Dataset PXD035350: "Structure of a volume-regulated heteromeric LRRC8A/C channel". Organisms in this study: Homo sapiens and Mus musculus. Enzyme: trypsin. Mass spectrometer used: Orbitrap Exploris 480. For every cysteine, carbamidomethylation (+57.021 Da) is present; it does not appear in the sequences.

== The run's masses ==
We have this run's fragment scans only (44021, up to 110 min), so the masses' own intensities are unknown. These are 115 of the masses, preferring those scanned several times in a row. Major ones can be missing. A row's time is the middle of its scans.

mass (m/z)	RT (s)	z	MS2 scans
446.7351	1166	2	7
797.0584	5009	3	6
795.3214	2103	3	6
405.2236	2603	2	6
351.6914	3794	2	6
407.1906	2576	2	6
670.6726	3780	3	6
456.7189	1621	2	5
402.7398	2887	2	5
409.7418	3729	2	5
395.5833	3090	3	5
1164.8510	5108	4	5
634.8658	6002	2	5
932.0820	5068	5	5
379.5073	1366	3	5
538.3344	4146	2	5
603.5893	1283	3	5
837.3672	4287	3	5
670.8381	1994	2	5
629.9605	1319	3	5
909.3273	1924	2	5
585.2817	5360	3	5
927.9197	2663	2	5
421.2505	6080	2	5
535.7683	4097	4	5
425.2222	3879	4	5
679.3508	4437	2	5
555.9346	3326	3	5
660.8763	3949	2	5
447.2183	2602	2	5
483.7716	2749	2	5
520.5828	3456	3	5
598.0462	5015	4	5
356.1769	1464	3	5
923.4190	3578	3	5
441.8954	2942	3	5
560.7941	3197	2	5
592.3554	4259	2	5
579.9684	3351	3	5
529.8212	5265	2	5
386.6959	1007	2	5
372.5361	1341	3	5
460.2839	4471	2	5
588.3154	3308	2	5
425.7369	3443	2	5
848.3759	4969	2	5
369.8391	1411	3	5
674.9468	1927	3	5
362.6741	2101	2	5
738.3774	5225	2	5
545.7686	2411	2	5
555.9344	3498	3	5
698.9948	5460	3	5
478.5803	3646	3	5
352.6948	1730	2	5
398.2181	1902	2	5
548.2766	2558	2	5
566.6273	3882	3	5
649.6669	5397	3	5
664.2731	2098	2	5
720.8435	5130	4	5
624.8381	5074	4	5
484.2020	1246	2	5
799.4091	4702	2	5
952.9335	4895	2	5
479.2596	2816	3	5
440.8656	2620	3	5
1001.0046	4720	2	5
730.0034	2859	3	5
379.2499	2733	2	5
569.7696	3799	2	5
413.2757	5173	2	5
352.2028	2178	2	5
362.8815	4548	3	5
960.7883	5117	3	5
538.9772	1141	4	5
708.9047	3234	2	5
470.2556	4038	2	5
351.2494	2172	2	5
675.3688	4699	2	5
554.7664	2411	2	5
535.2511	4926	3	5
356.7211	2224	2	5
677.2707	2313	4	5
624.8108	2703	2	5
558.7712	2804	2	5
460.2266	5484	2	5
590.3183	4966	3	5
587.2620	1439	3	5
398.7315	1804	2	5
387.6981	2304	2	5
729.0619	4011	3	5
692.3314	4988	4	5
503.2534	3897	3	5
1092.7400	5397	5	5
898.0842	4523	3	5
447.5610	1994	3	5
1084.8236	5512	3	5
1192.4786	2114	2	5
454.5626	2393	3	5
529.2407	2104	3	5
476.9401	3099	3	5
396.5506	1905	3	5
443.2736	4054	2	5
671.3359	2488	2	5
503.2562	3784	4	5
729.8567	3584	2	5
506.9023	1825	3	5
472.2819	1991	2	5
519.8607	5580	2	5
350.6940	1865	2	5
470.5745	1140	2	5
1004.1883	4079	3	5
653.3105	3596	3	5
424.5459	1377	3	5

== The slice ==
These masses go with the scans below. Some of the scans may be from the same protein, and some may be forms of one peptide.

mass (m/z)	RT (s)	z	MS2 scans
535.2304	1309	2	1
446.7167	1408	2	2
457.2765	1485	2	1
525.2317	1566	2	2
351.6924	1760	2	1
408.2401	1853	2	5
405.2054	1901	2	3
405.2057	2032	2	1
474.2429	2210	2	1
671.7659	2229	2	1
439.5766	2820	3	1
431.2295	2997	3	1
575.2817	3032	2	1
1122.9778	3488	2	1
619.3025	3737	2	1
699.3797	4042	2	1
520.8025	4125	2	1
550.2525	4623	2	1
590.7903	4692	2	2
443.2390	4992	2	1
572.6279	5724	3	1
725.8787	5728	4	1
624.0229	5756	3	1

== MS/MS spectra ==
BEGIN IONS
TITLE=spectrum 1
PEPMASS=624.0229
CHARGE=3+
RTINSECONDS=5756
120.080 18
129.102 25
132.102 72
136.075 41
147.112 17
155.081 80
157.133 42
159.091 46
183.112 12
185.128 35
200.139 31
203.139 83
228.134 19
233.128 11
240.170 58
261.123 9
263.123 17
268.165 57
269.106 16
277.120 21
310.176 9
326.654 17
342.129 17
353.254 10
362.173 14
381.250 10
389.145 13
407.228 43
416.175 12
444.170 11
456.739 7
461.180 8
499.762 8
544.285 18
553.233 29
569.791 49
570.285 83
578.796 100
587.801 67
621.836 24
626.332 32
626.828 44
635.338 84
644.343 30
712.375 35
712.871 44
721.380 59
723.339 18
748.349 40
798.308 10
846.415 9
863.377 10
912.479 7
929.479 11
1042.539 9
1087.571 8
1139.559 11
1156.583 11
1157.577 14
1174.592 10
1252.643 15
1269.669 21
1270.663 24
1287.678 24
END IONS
Fragment ions: 132.102 (y1), 203.139 (y2), 228.134 (b2), 1087.571 (b11), 544.285 (b11^2), 1174.592 (b12), 587.801 (b12^2), 1287.678 (b13), 644.343 (b13^2), 721.380 (b15^2), 185.128 (y2-H2O), 456.739 (b9-NH3^2), 499.762 (b10-H2O^2), 1156.583 (b12-H2O), 1157.577 (b12-NH3), 578.796 (b12-H2O^2), 1269.669 (b13-H2O), 1270.663 (b13-NH3), 635.338 (b13-H2O^2), 712.375 (b15-H2O^2), 712.871 (b15-NH3^2), 200.139 (a2), 155.081 (internal-PG), 268.165 (internal-IPG), 381.250 (internal-IPGI)
Proposed peptide: QVASHVGLHSASIPGILAL, probable

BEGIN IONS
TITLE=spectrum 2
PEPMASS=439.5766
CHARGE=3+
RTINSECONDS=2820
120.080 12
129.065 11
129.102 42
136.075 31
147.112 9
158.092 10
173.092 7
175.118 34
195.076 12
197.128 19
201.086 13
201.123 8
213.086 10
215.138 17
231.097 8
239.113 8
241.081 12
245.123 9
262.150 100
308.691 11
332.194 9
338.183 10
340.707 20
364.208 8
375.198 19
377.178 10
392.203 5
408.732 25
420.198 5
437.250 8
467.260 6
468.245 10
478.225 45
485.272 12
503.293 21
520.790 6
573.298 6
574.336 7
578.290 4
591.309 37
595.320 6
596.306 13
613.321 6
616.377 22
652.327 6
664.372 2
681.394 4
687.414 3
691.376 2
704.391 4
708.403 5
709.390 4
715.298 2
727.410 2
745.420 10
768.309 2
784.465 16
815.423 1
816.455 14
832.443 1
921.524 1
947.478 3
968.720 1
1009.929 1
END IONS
Fragment ions: 175.118 (y1), 262.150 (y2), 377.178 (y3), 478.225 (y4), 591.309 (y5), 704.391 (y6), 832.443 (y7), 947.478 (y8), 485.272 (b4), 158.092 (y1-NH3), 245.123 (y2-NH3), 573.298 (y5-H2O), 815.423 (y7-NH3), 467.260 (b4-H2O), 468.245 (b4-NH3), 595.320 (b5-H2O), 596.306 (b5-NH3), 708.403 (b6-H2O), 709.390 (b6-NH3), 197.128 (internal-LT-H2O), 215.138 (internal-LT)
Proposed peptide: QIKDQILTDSR, confident
Probably mixed in: EEEIAELKAER (3+), giving 375.198 (y3), 503.293 (y4), 616.377 (y5), 745.420 (y6), 816.455 (y7)

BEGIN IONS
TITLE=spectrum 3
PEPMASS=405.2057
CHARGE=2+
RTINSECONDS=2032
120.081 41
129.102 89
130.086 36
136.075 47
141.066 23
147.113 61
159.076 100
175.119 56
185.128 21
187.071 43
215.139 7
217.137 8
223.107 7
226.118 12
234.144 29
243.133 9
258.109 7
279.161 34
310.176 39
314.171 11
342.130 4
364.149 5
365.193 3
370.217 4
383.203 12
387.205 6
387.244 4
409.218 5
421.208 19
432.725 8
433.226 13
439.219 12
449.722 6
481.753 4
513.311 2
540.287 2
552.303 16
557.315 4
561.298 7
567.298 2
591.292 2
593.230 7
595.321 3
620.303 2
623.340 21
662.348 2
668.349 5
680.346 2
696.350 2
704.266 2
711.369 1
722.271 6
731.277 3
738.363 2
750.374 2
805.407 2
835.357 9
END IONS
Fragment ions: 147.113 (y1), 439.219 (y3), 552.303 (y4), 623.340 (y5), 738.363 (y6), 187.071 (b2), 258.109 (b3), 129.102 (y1-H2O), 130.086 (y1-NH3), 421.208 (y3-H2O), 159.076 (a2), 185.128 (internal-AL), 136.075 (Y immonium)
Proposed peptide: ADALYEK, likely / ADALEYK, unlikely
Two adjacent residues could be the other way round.

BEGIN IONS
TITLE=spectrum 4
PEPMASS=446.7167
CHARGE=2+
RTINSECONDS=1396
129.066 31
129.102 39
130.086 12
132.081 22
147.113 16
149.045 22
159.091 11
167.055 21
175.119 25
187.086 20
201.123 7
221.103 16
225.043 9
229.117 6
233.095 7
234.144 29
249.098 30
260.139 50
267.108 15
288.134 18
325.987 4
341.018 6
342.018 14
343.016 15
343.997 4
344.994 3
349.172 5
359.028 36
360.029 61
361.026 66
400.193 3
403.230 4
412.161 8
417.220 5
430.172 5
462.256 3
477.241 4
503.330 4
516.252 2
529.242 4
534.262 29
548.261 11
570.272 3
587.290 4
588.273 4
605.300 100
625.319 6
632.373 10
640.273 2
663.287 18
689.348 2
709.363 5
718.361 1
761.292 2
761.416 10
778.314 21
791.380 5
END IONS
Fragment ions: 175.119 (y1), 477.241 (y4), 534.262 (y5), 605.300 (y6), 791.380 (y7), 288.134 (b2), 516.252 (y5-H2O), 587.290 (y6-H2O), 588.273 (y6-NH3), 260.139 (a2), 159.091 (W immonium)
Proposed peptide: TWAGSQSR, confident
Probably mixed in: LDDMNQR (2+), giving 229.117 (b2), 417.220 (y3), 548.261 (y4), 663.287 (y5), 778.314 (y6)

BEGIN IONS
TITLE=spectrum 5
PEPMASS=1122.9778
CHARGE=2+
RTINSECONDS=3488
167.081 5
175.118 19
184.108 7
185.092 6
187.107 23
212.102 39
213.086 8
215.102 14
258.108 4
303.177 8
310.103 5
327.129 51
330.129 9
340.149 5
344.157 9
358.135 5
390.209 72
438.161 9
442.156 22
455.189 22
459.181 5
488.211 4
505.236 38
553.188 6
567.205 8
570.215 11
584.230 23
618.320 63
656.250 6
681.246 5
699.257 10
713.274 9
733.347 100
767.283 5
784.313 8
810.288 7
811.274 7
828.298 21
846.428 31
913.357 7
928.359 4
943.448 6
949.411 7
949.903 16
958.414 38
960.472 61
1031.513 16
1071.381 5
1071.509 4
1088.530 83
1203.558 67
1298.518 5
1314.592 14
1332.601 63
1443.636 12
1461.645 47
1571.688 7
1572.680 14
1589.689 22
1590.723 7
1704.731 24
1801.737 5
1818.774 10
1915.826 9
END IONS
Fragment ions: 175.118 (y1), 303.177 (y2), 390.209 (y3), 505.236 (y4), 618.320 (y5), 733.347 (y6), 846.428 (y7), 960.472 (y8), 1031.513 (y9), 1088.530 (y10), 1203.558 (y11), 1332.601 (y12), 1461.645 (y13), 1589.689 (y14), 1704.731 (y15), 1818.774 (y16), 1915.826 (y17), 958.414 (y17^2), 215.102 (b2), 330.129 (b3), 656.250 (b6), 784.313 (b7), 913.357 (b8), 488.211 (y4-NH3), 943.448 (y8-NH3), 1071.509 (y10-NH3), 1314.592 (y12-H2O), 1443.636 (y13-H2O), 1571.688 (y14-H2O), 1572.680 (y14-NH3), 1801.737 (y16-NH3), 949.411 (y17-H2O^2), 949.903 (y17-NH3^2), 767.283 (b7-NH3), 187.107 (a2), 184.108 (internal-PN-CO), 185.092 (internal-DP-CO), 212.102 (internal-PN), 213.086 (internal-DP), 258.108 (internal-QE), 327.129 (internal-DPN), 358.135 (internal-NDQ), 442.156 (internal-DPND), 455.189 (internal-PNDQ), 584.230 (internal-PNDQE), 713.274 (internal-PNDQEE)
Proposed peptide: DVDPNDQEEDGANIDLDSQR, confident

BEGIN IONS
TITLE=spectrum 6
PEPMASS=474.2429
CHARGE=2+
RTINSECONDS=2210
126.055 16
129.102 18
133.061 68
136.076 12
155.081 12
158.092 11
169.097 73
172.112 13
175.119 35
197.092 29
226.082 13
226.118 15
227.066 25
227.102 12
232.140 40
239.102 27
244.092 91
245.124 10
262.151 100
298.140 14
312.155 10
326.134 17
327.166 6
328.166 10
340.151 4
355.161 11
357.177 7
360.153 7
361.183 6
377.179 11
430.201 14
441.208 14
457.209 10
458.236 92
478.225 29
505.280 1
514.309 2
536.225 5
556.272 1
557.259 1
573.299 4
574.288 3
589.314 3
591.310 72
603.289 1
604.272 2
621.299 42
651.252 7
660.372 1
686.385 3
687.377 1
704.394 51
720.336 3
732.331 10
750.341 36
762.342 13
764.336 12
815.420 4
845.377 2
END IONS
Relative to scan 2, this peptide measures about 369.24 Da lighter. The peaks in common include scan 2's y1, y2, y3, y4, y5 and y6.
Fragment ions: 175.119 (y1), 262.151 (y2), 377.179 (y3), 478.225 (y4), 591.310 (y5), 704.394 (y6), 244.092 (b2), 357.177 (b3), 158.092 (y1-NH3), 245.124 (y2-NH3), 360.153 (y3-NH3), 573.299 (y5-H2O), 574.288 (y5-NH3), 686.385 (y6-H2O), 815.420 (y7-NH3), 226.082 (b2-H2O), 227.066 (b2-NH3), 340.151 (b3-NH3)
Proposed peptide: DQILTDSR, confident

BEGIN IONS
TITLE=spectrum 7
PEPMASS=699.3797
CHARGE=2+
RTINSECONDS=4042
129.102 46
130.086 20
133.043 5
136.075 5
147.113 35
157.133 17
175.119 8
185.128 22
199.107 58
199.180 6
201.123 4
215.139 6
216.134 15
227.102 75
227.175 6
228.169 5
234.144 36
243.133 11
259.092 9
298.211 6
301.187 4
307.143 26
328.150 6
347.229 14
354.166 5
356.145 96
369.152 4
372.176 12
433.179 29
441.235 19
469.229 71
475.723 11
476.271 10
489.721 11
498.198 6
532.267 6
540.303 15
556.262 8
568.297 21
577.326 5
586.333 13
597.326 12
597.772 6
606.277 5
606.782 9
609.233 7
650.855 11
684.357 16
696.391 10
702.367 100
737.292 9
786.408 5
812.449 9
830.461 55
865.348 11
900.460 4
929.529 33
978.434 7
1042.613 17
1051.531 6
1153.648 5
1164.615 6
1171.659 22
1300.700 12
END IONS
Fragment ions: 147.113 (y1), 234.144 (y2), 347.229 (y3), 476.271 (y4), 702.367 (y6), 830.461 (y7), 929.529 (y8), 1042.613 (y9), 1171.659 (y10), 586.333 (y10^2), 1300.700 (y11), 650.855 (y11^2), 227.102 (b2), 356.145 (b3), 469.229 (b4), 568.297 (b5), 696.391 (b6), 1051.531 (b9), 1164.615 (b10), 129.102 (y1-H2O), 130.086 (y1-NH3), 216.134 (y2-H2O), 684.357 (y6-H2O), 812.449 (y7-H2O), 1153.648 (y10-H2O), 577.326 (y10-H2O^2), 199.107 (a2), 328.150 (a3), 441.235 (a4), 540.303 (a5), 201.123 (internal-LS), 215.139 (internal-EL-CO), 228.169 (internal-VK), 243.133 (internal-EL), 259.092 (internal-EE), 354.166 (internal-EEL-H2O), 372.176 (internal-EEL), 556.262 (internal-PEELS)
Proposed peptide: PEELVKPEELSK, confident

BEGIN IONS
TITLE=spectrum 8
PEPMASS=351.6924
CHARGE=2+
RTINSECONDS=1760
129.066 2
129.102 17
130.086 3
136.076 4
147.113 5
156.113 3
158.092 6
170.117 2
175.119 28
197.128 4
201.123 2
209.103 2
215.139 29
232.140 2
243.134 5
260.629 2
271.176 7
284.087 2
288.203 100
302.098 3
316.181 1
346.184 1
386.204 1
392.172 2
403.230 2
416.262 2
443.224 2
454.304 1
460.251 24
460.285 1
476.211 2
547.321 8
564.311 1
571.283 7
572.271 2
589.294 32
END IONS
Fragment ions: 147.113 (y1), 403.230 (y4), 460.251 (y5), 589.294 (y6), 243.134 (b2), 129.102 (y1-H2O), 130.086 (y1-NH3), 201.123 (y2-NH3), 271.176 (y3-H2O), 386.204 (y4-NH3), 443.224 (y5-NH3), 571.283 (y6-H2O), 572.271 (y6-NH3), 215.139 (a2)
Proposed peptide: IEGNAAK, confident

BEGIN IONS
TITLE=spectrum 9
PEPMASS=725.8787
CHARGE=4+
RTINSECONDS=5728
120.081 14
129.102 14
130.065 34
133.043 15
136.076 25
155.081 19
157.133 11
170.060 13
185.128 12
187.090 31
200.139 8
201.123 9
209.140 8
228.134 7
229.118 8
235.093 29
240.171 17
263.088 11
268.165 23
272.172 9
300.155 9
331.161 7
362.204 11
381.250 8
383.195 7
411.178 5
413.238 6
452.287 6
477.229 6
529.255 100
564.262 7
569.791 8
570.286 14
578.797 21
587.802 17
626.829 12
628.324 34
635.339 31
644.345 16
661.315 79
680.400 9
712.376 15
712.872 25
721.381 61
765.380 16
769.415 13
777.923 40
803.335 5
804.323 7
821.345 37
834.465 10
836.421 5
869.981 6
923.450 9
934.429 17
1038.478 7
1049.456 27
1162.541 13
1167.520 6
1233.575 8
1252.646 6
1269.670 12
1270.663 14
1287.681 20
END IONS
Against scan 1, the neutral mass is about 1030.44 Da heavier. The peaks in common include that scan's b2, b12^2, b13, b13^2 and b15^2. Moved by the same mass: scan 1's y1 to 1162.541 (y10 here), y2 to 1233.575 (y11 here).
Fragment ions: 362.204 (y3), 477.229 (y4), 564.262 (y5), 661.315 (y6), 331.161 (y6^2), 821.345 (y7), 411.178 (y7^2), 934.429 (y8), 1049.456 (y9), 1162.541 (y10), 1233.575 (y11), 228.134 (b2), 587.802 (b12^2), 1287.681 (b13), 644.345 (b13^2), 721.381 (b15^2), 777.923 (b16^2), 834.465 (b17^2), 869.981 (b18^2), 129.102 (y1-H2O), 803.335 (y7-H2O), 804.323 (y7-NH3), 578.797 (b12-H2O^2), 1269.670 (b13-H2O), 1270.663 (b13-NH3), 635.339 (b13-H2O^2), 712.376 (b15-H2O^2), 712.872 (b15-NH3^2), 769.415 (b16-NH3^2), 200.139 (a2), 155.081 (internal-PG), 157.133 (internal-LA-CO), 185.128 (internal-LA), 201.123 (internal-SI), 229.118 (internal-LD), 268.165 (internal-IPG), 300.155 (internal-ALD), 381.250 (internal-IPGI), 413.238 (internal-LALD), 452.287 (internal-PGILA), 133.043 (C(cam) immonium)
Proposed peptide: QVASHVGLHSASIPGILALDLCPSDTNK, confident

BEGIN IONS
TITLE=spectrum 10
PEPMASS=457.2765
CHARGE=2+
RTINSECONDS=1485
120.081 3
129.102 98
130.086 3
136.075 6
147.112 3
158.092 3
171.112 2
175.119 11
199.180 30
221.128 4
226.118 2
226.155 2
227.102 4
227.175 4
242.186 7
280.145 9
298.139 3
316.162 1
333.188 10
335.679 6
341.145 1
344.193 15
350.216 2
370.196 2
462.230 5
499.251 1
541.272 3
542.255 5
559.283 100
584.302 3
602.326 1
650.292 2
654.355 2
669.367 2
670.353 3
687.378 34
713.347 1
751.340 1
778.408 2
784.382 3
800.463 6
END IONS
Fragment ions: 175.119 (y1), 333.188 (y3), 462.230 (y4), 559.283 (y5), 280.145 (y5^2), 687.378 (y6), 344.193 (y6^2), 800.463 (y7), 227.175 (b2), 158.092 (y1-NH3), 316.162 (y3-NH3), 541.272 (y5-H2O), 542.255 (y5-NH3), 669.367 (y6-H2O), 670.353 (y6-NH3), 335.679 (y6-NH3^2), 199.180 (a2), 226.155 (internal-KP), 227.102 (internal-PE), 242.186 (internal-IK), 298.139 (internal-PEA)
Proposed peptide: IIKPEASR, confident

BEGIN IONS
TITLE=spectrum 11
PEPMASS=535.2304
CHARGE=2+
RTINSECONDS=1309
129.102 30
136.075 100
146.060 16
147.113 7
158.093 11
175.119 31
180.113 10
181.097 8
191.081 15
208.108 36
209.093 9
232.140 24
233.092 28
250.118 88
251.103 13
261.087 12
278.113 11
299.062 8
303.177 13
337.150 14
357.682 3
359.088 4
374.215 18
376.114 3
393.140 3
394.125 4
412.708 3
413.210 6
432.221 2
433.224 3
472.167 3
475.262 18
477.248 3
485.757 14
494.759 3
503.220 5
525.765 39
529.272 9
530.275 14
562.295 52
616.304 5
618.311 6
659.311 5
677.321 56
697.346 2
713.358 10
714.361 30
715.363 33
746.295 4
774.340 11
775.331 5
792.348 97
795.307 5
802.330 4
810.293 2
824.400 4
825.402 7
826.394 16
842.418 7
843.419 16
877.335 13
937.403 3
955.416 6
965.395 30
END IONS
Fragment ions: 175.119 (y1), 232.140 (y2), 303.177 (y3), 374.215 (y4), 475.262 (y5), 562.295 (y6), 677.321 (y7), 792.348 (y8), 955.416 (y9), 278.113 (b2), 393.140 (b3), 158.093 (y1-NH3), 659.311 (y7-H2O), 774.340 (y8-H2O), 937.403 (y9-H2O), 261.087 (b2-NH3), 376.114 (b3-NH3), 877.335 (b9-H2O), 250.118 (a2), 394.125 (internal-YDD), 136.075 (Y immonium)
Proposed peptide: NYDDSTAAGR, confident

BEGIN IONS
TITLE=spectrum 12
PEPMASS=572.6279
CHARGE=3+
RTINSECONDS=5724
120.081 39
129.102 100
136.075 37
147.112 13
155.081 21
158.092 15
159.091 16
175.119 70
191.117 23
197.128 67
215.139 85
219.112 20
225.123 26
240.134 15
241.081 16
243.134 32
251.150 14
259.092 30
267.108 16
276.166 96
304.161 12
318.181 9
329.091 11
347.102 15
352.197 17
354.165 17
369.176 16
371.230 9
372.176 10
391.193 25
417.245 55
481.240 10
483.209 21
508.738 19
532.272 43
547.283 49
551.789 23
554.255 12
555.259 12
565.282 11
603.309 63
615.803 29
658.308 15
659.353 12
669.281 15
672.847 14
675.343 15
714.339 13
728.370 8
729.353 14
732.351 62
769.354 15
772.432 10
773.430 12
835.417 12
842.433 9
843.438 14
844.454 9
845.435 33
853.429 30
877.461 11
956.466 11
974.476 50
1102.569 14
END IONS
Fragment ions: 175.119 (y1), 304.161 (y2), 417.245 (y3), 532.272 (y4), 603.309 (y5), 732.351 (y6), 845.435 (y7), 974.476 (y8), 1102.569 (y9), 551.789 (y9^2), 672.847 (y11^2), 243.134 (b2), 372.176 (b3), 158.092 (y1-NH3), 714.339 (y6-H2O), 956.466 (y8-H2O), 728.370 (y12-H2O^2), 225.123 (b2-H2O), 354.165 (b3-H2O), 483.209 (b4-H2O), 853.429 (b7-H2O), 215.139 (a2), 241.081 (internal-EE-H2O), 259.092 (internal-EE), 371.230 (internal-ELK)
Proposed peptide: ELEELKEIEADLER, confident

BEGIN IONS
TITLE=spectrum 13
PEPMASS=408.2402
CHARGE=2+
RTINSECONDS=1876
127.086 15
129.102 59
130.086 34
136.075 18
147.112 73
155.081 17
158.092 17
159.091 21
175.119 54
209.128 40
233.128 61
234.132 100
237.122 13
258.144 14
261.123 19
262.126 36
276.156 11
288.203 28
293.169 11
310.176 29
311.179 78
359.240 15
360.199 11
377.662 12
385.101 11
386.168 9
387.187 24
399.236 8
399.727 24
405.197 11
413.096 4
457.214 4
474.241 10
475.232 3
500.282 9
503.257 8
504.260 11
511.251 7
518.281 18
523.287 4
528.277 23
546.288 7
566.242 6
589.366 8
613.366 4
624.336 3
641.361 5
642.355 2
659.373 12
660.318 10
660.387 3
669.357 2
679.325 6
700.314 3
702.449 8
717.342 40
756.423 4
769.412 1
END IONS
Fragment ions: 175.119 (y1), 288.203 (y2), 359.240 (y3), 258.144 (b2), 528.277 (b5), 641.361 (b6), 158.092 (y1-NH3), 511.251 (b5-NH3), 624.336 (b6-NH3), 500.282 (a5), 613.366 (a6), 399.236 (precursor-H2O^2), 399.727 (precursor-NH3^2)
Proposed peptide: KEAQALR, likely / KDGQVLR, unlikely
More than one peptide fits the precursor and some of the fragments.

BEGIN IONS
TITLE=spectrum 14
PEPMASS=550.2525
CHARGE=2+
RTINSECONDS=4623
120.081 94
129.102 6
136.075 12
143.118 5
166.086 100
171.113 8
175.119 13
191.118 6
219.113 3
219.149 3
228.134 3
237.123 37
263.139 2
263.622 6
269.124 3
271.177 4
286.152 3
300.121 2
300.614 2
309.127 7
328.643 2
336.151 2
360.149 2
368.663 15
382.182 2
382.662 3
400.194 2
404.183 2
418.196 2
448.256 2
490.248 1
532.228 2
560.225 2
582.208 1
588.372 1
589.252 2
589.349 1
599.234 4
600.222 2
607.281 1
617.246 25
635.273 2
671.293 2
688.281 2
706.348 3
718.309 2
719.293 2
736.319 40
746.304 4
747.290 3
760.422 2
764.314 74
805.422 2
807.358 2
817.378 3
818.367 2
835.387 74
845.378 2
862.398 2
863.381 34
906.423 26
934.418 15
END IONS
Fragment ions: no ion series assigned
Proposed peptide: unknown

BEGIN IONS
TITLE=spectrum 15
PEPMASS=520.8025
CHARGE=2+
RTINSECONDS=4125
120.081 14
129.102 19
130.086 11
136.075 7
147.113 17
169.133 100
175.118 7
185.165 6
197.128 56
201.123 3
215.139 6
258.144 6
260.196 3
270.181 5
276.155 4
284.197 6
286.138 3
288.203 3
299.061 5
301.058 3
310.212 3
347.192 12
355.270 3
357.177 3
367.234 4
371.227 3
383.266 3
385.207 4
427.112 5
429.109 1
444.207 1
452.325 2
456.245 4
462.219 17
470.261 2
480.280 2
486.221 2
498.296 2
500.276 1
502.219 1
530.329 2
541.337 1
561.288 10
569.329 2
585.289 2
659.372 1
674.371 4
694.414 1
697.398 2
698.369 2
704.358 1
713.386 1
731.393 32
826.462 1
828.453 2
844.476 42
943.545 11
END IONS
Fragment ions: 147.113 (y1), 276.155 (y2), 347.192 (y3), 462.219 (y4), 561.288 (y5), 674.371 (y6), 731.393 (y7), 844.476 (y8), 943.545 (y9), 197.128 (b2), 310.212 (b3), 367.234 (b4), 694.414 (b7), 129.102 (y1-H2O), 130.086 (y1-NH3), 258.144 (y2-H2O), 444.207 (y4-H2O), 713.386 (y7-H2O), 826.462 (y8-H2O), 169.133 (a2), 270.181 (internal-VIG), 284.197 (internal-IGL), 286.138 (internal-VDA), 383.266 (internal-VIGL), 385.207 (internal-GLVD)
Proposed peptide: PVIGLVDAEK, confident

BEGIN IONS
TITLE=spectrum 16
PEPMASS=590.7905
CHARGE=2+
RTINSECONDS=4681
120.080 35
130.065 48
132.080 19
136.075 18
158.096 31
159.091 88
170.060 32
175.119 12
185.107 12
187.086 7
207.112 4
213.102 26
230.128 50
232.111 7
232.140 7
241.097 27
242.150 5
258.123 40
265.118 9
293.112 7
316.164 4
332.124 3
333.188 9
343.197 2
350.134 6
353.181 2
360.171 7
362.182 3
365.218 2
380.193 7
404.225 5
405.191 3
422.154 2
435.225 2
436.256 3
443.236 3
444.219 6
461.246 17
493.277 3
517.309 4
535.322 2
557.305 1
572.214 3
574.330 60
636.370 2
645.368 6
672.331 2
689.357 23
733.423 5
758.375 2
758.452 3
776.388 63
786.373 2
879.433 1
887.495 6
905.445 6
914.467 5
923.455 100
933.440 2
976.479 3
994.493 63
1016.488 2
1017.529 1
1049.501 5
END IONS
Fragment ions: 175.119 (y1), 232.140 (y2), 333.188 (y3), 461.246 (y4), 574.330 (y5), 689.357 (y6), 776.388 (y7), 923.455 (y8), 994.493 (y9), 258.123 (b2), 405.191 (b3), 316.164 (y3-NH3), 443.236 (y4-H2O), 444.219 (y4-NH3), 557.305 (y5-NH3), 672.331 (y6-NH3), 758.375 (y7-H2O), 905.445 (y8-H2O), 976.479 (y9-H2O), 230.128 (a2), 242.150 (internal-IQ), 332.124 (internal-FSD-H2O), 343.197 (internal-IQT), 350.134 (internal-FSD), 120.080 (F immonium), 159.091 (W immonium)
Proposed peptide: WAFSDIQTGR, confident

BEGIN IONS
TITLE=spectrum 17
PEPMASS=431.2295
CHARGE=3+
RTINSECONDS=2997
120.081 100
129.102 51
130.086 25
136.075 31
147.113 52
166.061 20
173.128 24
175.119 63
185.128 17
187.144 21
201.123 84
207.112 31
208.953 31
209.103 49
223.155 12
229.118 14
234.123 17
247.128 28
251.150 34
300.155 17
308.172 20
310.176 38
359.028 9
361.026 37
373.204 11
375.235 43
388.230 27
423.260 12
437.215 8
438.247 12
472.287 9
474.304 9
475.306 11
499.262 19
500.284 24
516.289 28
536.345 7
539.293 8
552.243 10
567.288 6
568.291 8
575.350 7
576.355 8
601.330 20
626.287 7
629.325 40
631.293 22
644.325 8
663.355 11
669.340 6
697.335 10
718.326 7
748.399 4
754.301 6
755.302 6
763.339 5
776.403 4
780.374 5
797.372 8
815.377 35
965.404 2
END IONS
Fragment ions: 175.119 (y1), 388.230 (y3), 516.289 (y4), 663.355 (y5), 568.291 (y9^2), 500.284 (b4), 629.325 (b5), 499.262 (y4-NH3), 472.287 (a4), 601.330 (a5), 120.081 (F immonium)
Proposed peptide: RLTEEFQNVR, confident
Probably mixed in: AHVEDSDLIYK (3+), giving 147.113 (y1), 209.103 (b2), 308.172 (b3), 310.176 (y2), 423.260 (y3), 437.215 (b4), 536.345 (y4), 552.243 (b5), 754.301 (b7)

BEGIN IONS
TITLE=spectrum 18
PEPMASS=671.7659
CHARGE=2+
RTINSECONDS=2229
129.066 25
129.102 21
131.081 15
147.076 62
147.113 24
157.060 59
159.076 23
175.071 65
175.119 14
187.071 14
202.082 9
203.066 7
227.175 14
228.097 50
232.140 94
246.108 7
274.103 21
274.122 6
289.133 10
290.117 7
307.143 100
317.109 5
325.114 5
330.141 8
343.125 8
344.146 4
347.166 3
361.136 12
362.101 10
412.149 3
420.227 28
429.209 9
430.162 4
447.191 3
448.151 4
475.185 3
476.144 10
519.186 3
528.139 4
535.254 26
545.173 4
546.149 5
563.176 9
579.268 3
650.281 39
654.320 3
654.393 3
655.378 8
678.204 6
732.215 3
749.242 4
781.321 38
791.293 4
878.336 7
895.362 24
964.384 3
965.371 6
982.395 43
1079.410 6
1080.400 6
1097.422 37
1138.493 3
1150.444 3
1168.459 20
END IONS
Fragment ions: 147.113 (y1), 307.143 (y2), 420.227 (y3), 535.254 (y4), 650.281 (y5), 781.321 (y6), 895.362 (y7), 982.395 (y8), 1097.422 (y9), 1168.459 (y10), 175.071 (b2), 246.108 (b3), 361.136 (b4), 129.102 (y1-H2O), 289.133 (y2-H2O), 290.117 (y2-NH3), 878.336 (y7-NH3), 964.384 (y8-H2O), 965.371 (y8-NH3), 1079.410 (y9-H2O), 1080.400 (y9-NH3), 1150.444 (y10-H2O), 157.060 (b2-H2O), 228.097 (b3-H2O), 343.125 (b4-H2O), 147.076 (a2), 131.081 (internal-SA-CO), 159.076 (internal-SA), 187.071 (internal-AD), 202.082 (internal-SN), 203.066 (internal-DS), 274.103 (internal-SAD), 274.122 (internal-IC), 317.109 (internal-DSN), 344.146 (internal-DDI), 362.101 (internal-MDD), 448.151 (internal-DSNM), 475.185 (internal-MDDI), 476.144 (internal-NMDD)
Proposed peptide: SSADSNMDDICK, confident

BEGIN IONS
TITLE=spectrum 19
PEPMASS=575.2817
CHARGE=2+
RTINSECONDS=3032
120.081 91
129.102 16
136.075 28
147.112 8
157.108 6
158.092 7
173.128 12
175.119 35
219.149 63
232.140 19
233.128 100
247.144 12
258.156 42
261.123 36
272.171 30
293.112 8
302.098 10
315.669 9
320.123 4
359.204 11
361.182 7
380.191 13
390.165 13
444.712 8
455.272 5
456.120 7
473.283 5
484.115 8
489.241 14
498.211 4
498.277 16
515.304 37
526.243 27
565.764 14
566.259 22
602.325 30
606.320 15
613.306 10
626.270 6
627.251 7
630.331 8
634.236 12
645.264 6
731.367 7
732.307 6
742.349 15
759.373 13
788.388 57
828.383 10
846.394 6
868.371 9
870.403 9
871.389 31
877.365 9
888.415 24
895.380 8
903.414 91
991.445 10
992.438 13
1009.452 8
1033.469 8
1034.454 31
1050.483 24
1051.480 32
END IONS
Fragment ions: no ion series assigned
Proposed peptide: not identified

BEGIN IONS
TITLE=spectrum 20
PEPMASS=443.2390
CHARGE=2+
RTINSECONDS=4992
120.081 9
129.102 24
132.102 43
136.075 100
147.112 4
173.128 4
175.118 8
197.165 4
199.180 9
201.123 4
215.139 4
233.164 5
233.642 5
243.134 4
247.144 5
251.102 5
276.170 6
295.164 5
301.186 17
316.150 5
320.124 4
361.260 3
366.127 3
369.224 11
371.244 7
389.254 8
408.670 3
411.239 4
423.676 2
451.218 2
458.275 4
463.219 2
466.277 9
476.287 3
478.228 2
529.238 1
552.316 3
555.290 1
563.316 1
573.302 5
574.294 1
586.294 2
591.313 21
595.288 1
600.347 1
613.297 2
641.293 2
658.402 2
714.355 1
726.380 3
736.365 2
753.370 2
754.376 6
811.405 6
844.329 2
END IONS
Fragment ions: 132.102 (y1), 295.164 (y2), 276.170 (b2), 389.254 (b3), 476.287 (b4), 591.313 (b5), 754.376 (b6), 371.244 (b3-H2O), 458.275 (b4-H2O), 573.302 (b5-H2O), 736.365 (b6-H2O), 361.260 (a3), 563.316 (a5), 726.380 (a6), 173.128 (internal-IS-CO), 201.123 (internal-IS), 316.150 (internal-ISD), 366.127 (internal-SDY), 463.219 (internal-FISD), 120.081 (F immonium), 136.075 (Y immonium)
Proposed peptide: KFISDYL, confident

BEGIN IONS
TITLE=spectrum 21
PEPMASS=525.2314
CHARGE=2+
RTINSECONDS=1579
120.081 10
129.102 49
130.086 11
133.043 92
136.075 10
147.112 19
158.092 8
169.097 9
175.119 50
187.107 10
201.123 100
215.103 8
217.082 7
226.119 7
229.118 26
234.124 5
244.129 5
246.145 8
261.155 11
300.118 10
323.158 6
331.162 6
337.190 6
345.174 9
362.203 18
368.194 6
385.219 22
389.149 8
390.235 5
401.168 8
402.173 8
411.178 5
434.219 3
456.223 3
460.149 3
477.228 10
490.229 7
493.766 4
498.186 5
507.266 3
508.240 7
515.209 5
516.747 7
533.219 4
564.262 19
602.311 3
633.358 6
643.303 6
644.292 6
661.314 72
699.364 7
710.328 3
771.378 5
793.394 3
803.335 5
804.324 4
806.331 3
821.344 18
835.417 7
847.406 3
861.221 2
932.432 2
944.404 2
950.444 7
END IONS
Against scan 9, this peptide measures about 1851.04 Da lighter. Recurring here: scan 9's y3, y4, y5, y6, y6^2, y7 and y7^2.
Fragment ions: 147.112 (y1), 261.155 (y2), 362.203 (y3), 477.228 (y4), 564.262 (y5), 661.314 (y6), 331.162 (y6^2), 821.344 (y7), 411.178 (y7^2), 229.118 (b2), 389.149 (b3), 129.102 (y1-H2O), 130.086 (y1-NH3), 244.129 (y2-NH3), 345.174 (y3-NH3), 643.303 (y6-H2O), 644.292 (y6-NH3), 803.335 (y7-H2O), 804.324 (y7-NH3), 402.173 (y7-H2O^2), 201.123 (a2), 217.082 (internal-DT), 300.118 (internal-PSD), 401.168 (internal-PSDT), 460.149 (internal-CPSD), 515.209 (internal-PSDTN), 133.043 (C(cam) immonium)
Proposed peptide: DLCPSDTNK, confident

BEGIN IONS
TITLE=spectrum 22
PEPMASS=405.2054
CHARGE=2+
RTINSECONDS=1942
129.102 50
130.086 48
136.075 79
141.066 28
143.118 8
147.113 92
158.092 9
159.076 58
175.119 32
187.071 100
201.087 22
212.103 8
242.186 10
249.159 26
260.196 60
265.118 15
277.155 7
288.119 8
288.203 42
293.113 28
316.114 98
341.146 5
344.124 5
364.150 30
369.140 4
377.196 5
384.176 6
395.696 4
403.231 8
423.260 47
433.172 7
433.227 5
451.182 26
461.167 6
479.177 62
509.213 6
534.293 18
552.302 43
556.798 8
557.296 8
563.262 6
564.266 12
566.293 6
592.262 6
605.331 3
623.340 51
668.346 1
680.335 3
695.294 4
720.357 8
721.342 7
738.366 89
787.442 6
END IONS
Fragment ions: 147.113 (y1), 552.302 (y4), 623.340 (y5), 738.366 (y6), 187.071 (b2), 129.102 (y1-H2O), 130.086 (y1-NH3), 534.293 (y4-H2O), 605.331 (y5-H2O), 720.357 (y6-H2O), 721.342 (y6-NH3), 159.076 (a2), 249.159 (internal-LY-CO), 265.118 (internal-YE-CO), 277.155 (internal-LY), 293.113 (internal-YE), 136.075 (Y immonium)
Proposed peptide: ADALYEK, probable

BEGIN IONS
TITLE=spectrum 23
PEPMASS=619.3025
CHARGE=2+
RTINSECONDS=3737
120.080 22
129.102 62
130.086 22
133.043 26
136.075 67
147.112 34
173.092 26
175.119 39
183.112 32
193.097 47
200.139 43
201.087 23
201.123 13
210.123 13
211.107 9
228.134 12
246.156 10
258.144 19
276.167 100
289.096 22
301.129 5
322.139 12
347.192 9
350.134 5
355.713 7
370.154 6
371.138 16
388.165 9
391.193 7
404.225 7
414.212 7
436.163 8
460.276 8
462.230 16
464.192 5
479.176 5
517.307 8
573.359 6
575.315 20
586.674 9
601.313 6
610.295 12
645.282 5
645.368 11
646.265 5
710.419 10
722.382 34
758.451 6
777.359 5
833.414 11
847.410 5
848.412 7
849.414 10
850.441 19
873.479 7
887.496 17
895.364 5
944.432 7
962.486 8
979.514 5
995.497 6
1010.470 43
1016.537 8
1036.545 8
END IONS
Fragment ions: 175.119 (y1), 276.167 (y2), 391.193 (y3), 462.230 (y4), 575.315 (y5), 722.382 (y6), 850.441 (y7), 1010.470 (y8), 228.134 (b2), 388.165 (b3), 847.410 (b7), 833.414 (y7-NH3), 210.123 (b2-H2O), 211.107 (b2-NH3), 370.154 (b3-H2O), 371.138 (b3-NH3), 645.282 (b5-H2O), 646.265 (b5-NH3), 944.432 (b8-H2O), 200.139 (a2), 610.295 (precursor-H2O^2), 289.096 (internal-CQ), 436.163 (internal-CQF), 120.080 (F immonium), 133.043 (C(cam) immonium)
Proposed peptide: QVCQFLADTR, confident

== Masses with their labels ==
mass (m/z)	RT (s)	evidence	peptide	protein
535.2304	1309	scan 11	NYDDSTAAGR	WASHC5
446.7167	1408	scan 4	TWAGSQSR	MRM2
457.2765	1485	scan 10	IIKPEASR	MRM2
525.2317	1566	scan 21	DLCPSDTNK	PRPF19
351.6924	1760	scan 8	IEGNAAK	GRIN2B
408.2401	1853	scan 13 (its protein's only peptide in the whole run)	KEAQALR (uncertain)	FUT10, if the peptide is right (rests on one peptide)
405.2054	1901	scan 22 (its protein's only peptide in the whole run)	ADALYEK	Noa1 (rests on one peptide)
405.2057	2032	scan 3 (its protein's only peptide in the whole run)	ADALYEK (uncertain)	Noa1, if the peptide is right (rests on one peptide)
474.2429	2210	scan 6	DQILTDSR	WASHC5
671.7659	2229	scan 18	SSADSNMDDICK	WASHC5
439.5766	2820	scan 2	QIKDQILTDSR	WASHC5
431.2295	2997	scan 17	RLTEEFQNVR	MRM2
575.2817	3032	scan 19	not assigned	-
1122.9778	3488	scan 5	DVDPNDQEEDGANIDLDSQR	PSMC3
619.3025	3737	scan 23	QVCQFLADTR	WASHC5
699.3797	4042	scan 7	PEELVKPEELSK	PRPF19
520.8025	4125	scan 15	PVIGLVDAEK	PSMC3
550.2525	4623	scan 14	not assigned	-
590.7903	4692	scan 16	WAFSDIQTGR	PRPF19
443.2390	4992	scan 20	KFISDYL	SPC24
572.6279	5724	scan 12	ELEELKEIEADLER	SPC24
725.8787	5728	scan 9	QVASHVGLHSASIPGILALDLCPSDTNK	PRPF19
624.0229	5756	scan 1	QVASHVGLHSASIPGILAL	PRPF19

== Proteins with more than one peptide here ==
- Scans 1, 7, 9, 16 and 21: 5 peptides of Pre-mRNA-processing factor 19 (PRPF19, Q9UMS4). These scans cover residues 195-206, 209-236 and 330-339 of its 504 residues.
- Scans 2, 6, 11, 18 and 23: 5 peptides of WASH complex subunit 5 (WASHC5, Q12768). These scans cover residues 177-188, 394-404, 487-496 and 519-528 of its 1159 residues.
- Scans 4, 10 and 17: 3 peptides of rRNA methyltransferase 2, mitochondrial (MRM2, Q9UI43). These scans cover residues 195-202 and 207-224 of its 246 residues.
- Scans 5 and 15: 2 peptides of 26S proteasome regulatory subunit 6A (PSMC3, P17980). These scans cover residues 98-117 and 135-144 of its 439 residues.
- Scans 12 and 20: 2 peptides of Kinetochore protein Spc24 (SPC24, Q8NBT2). These scans cover residues 107-120 and 183-189 of its 197 residues.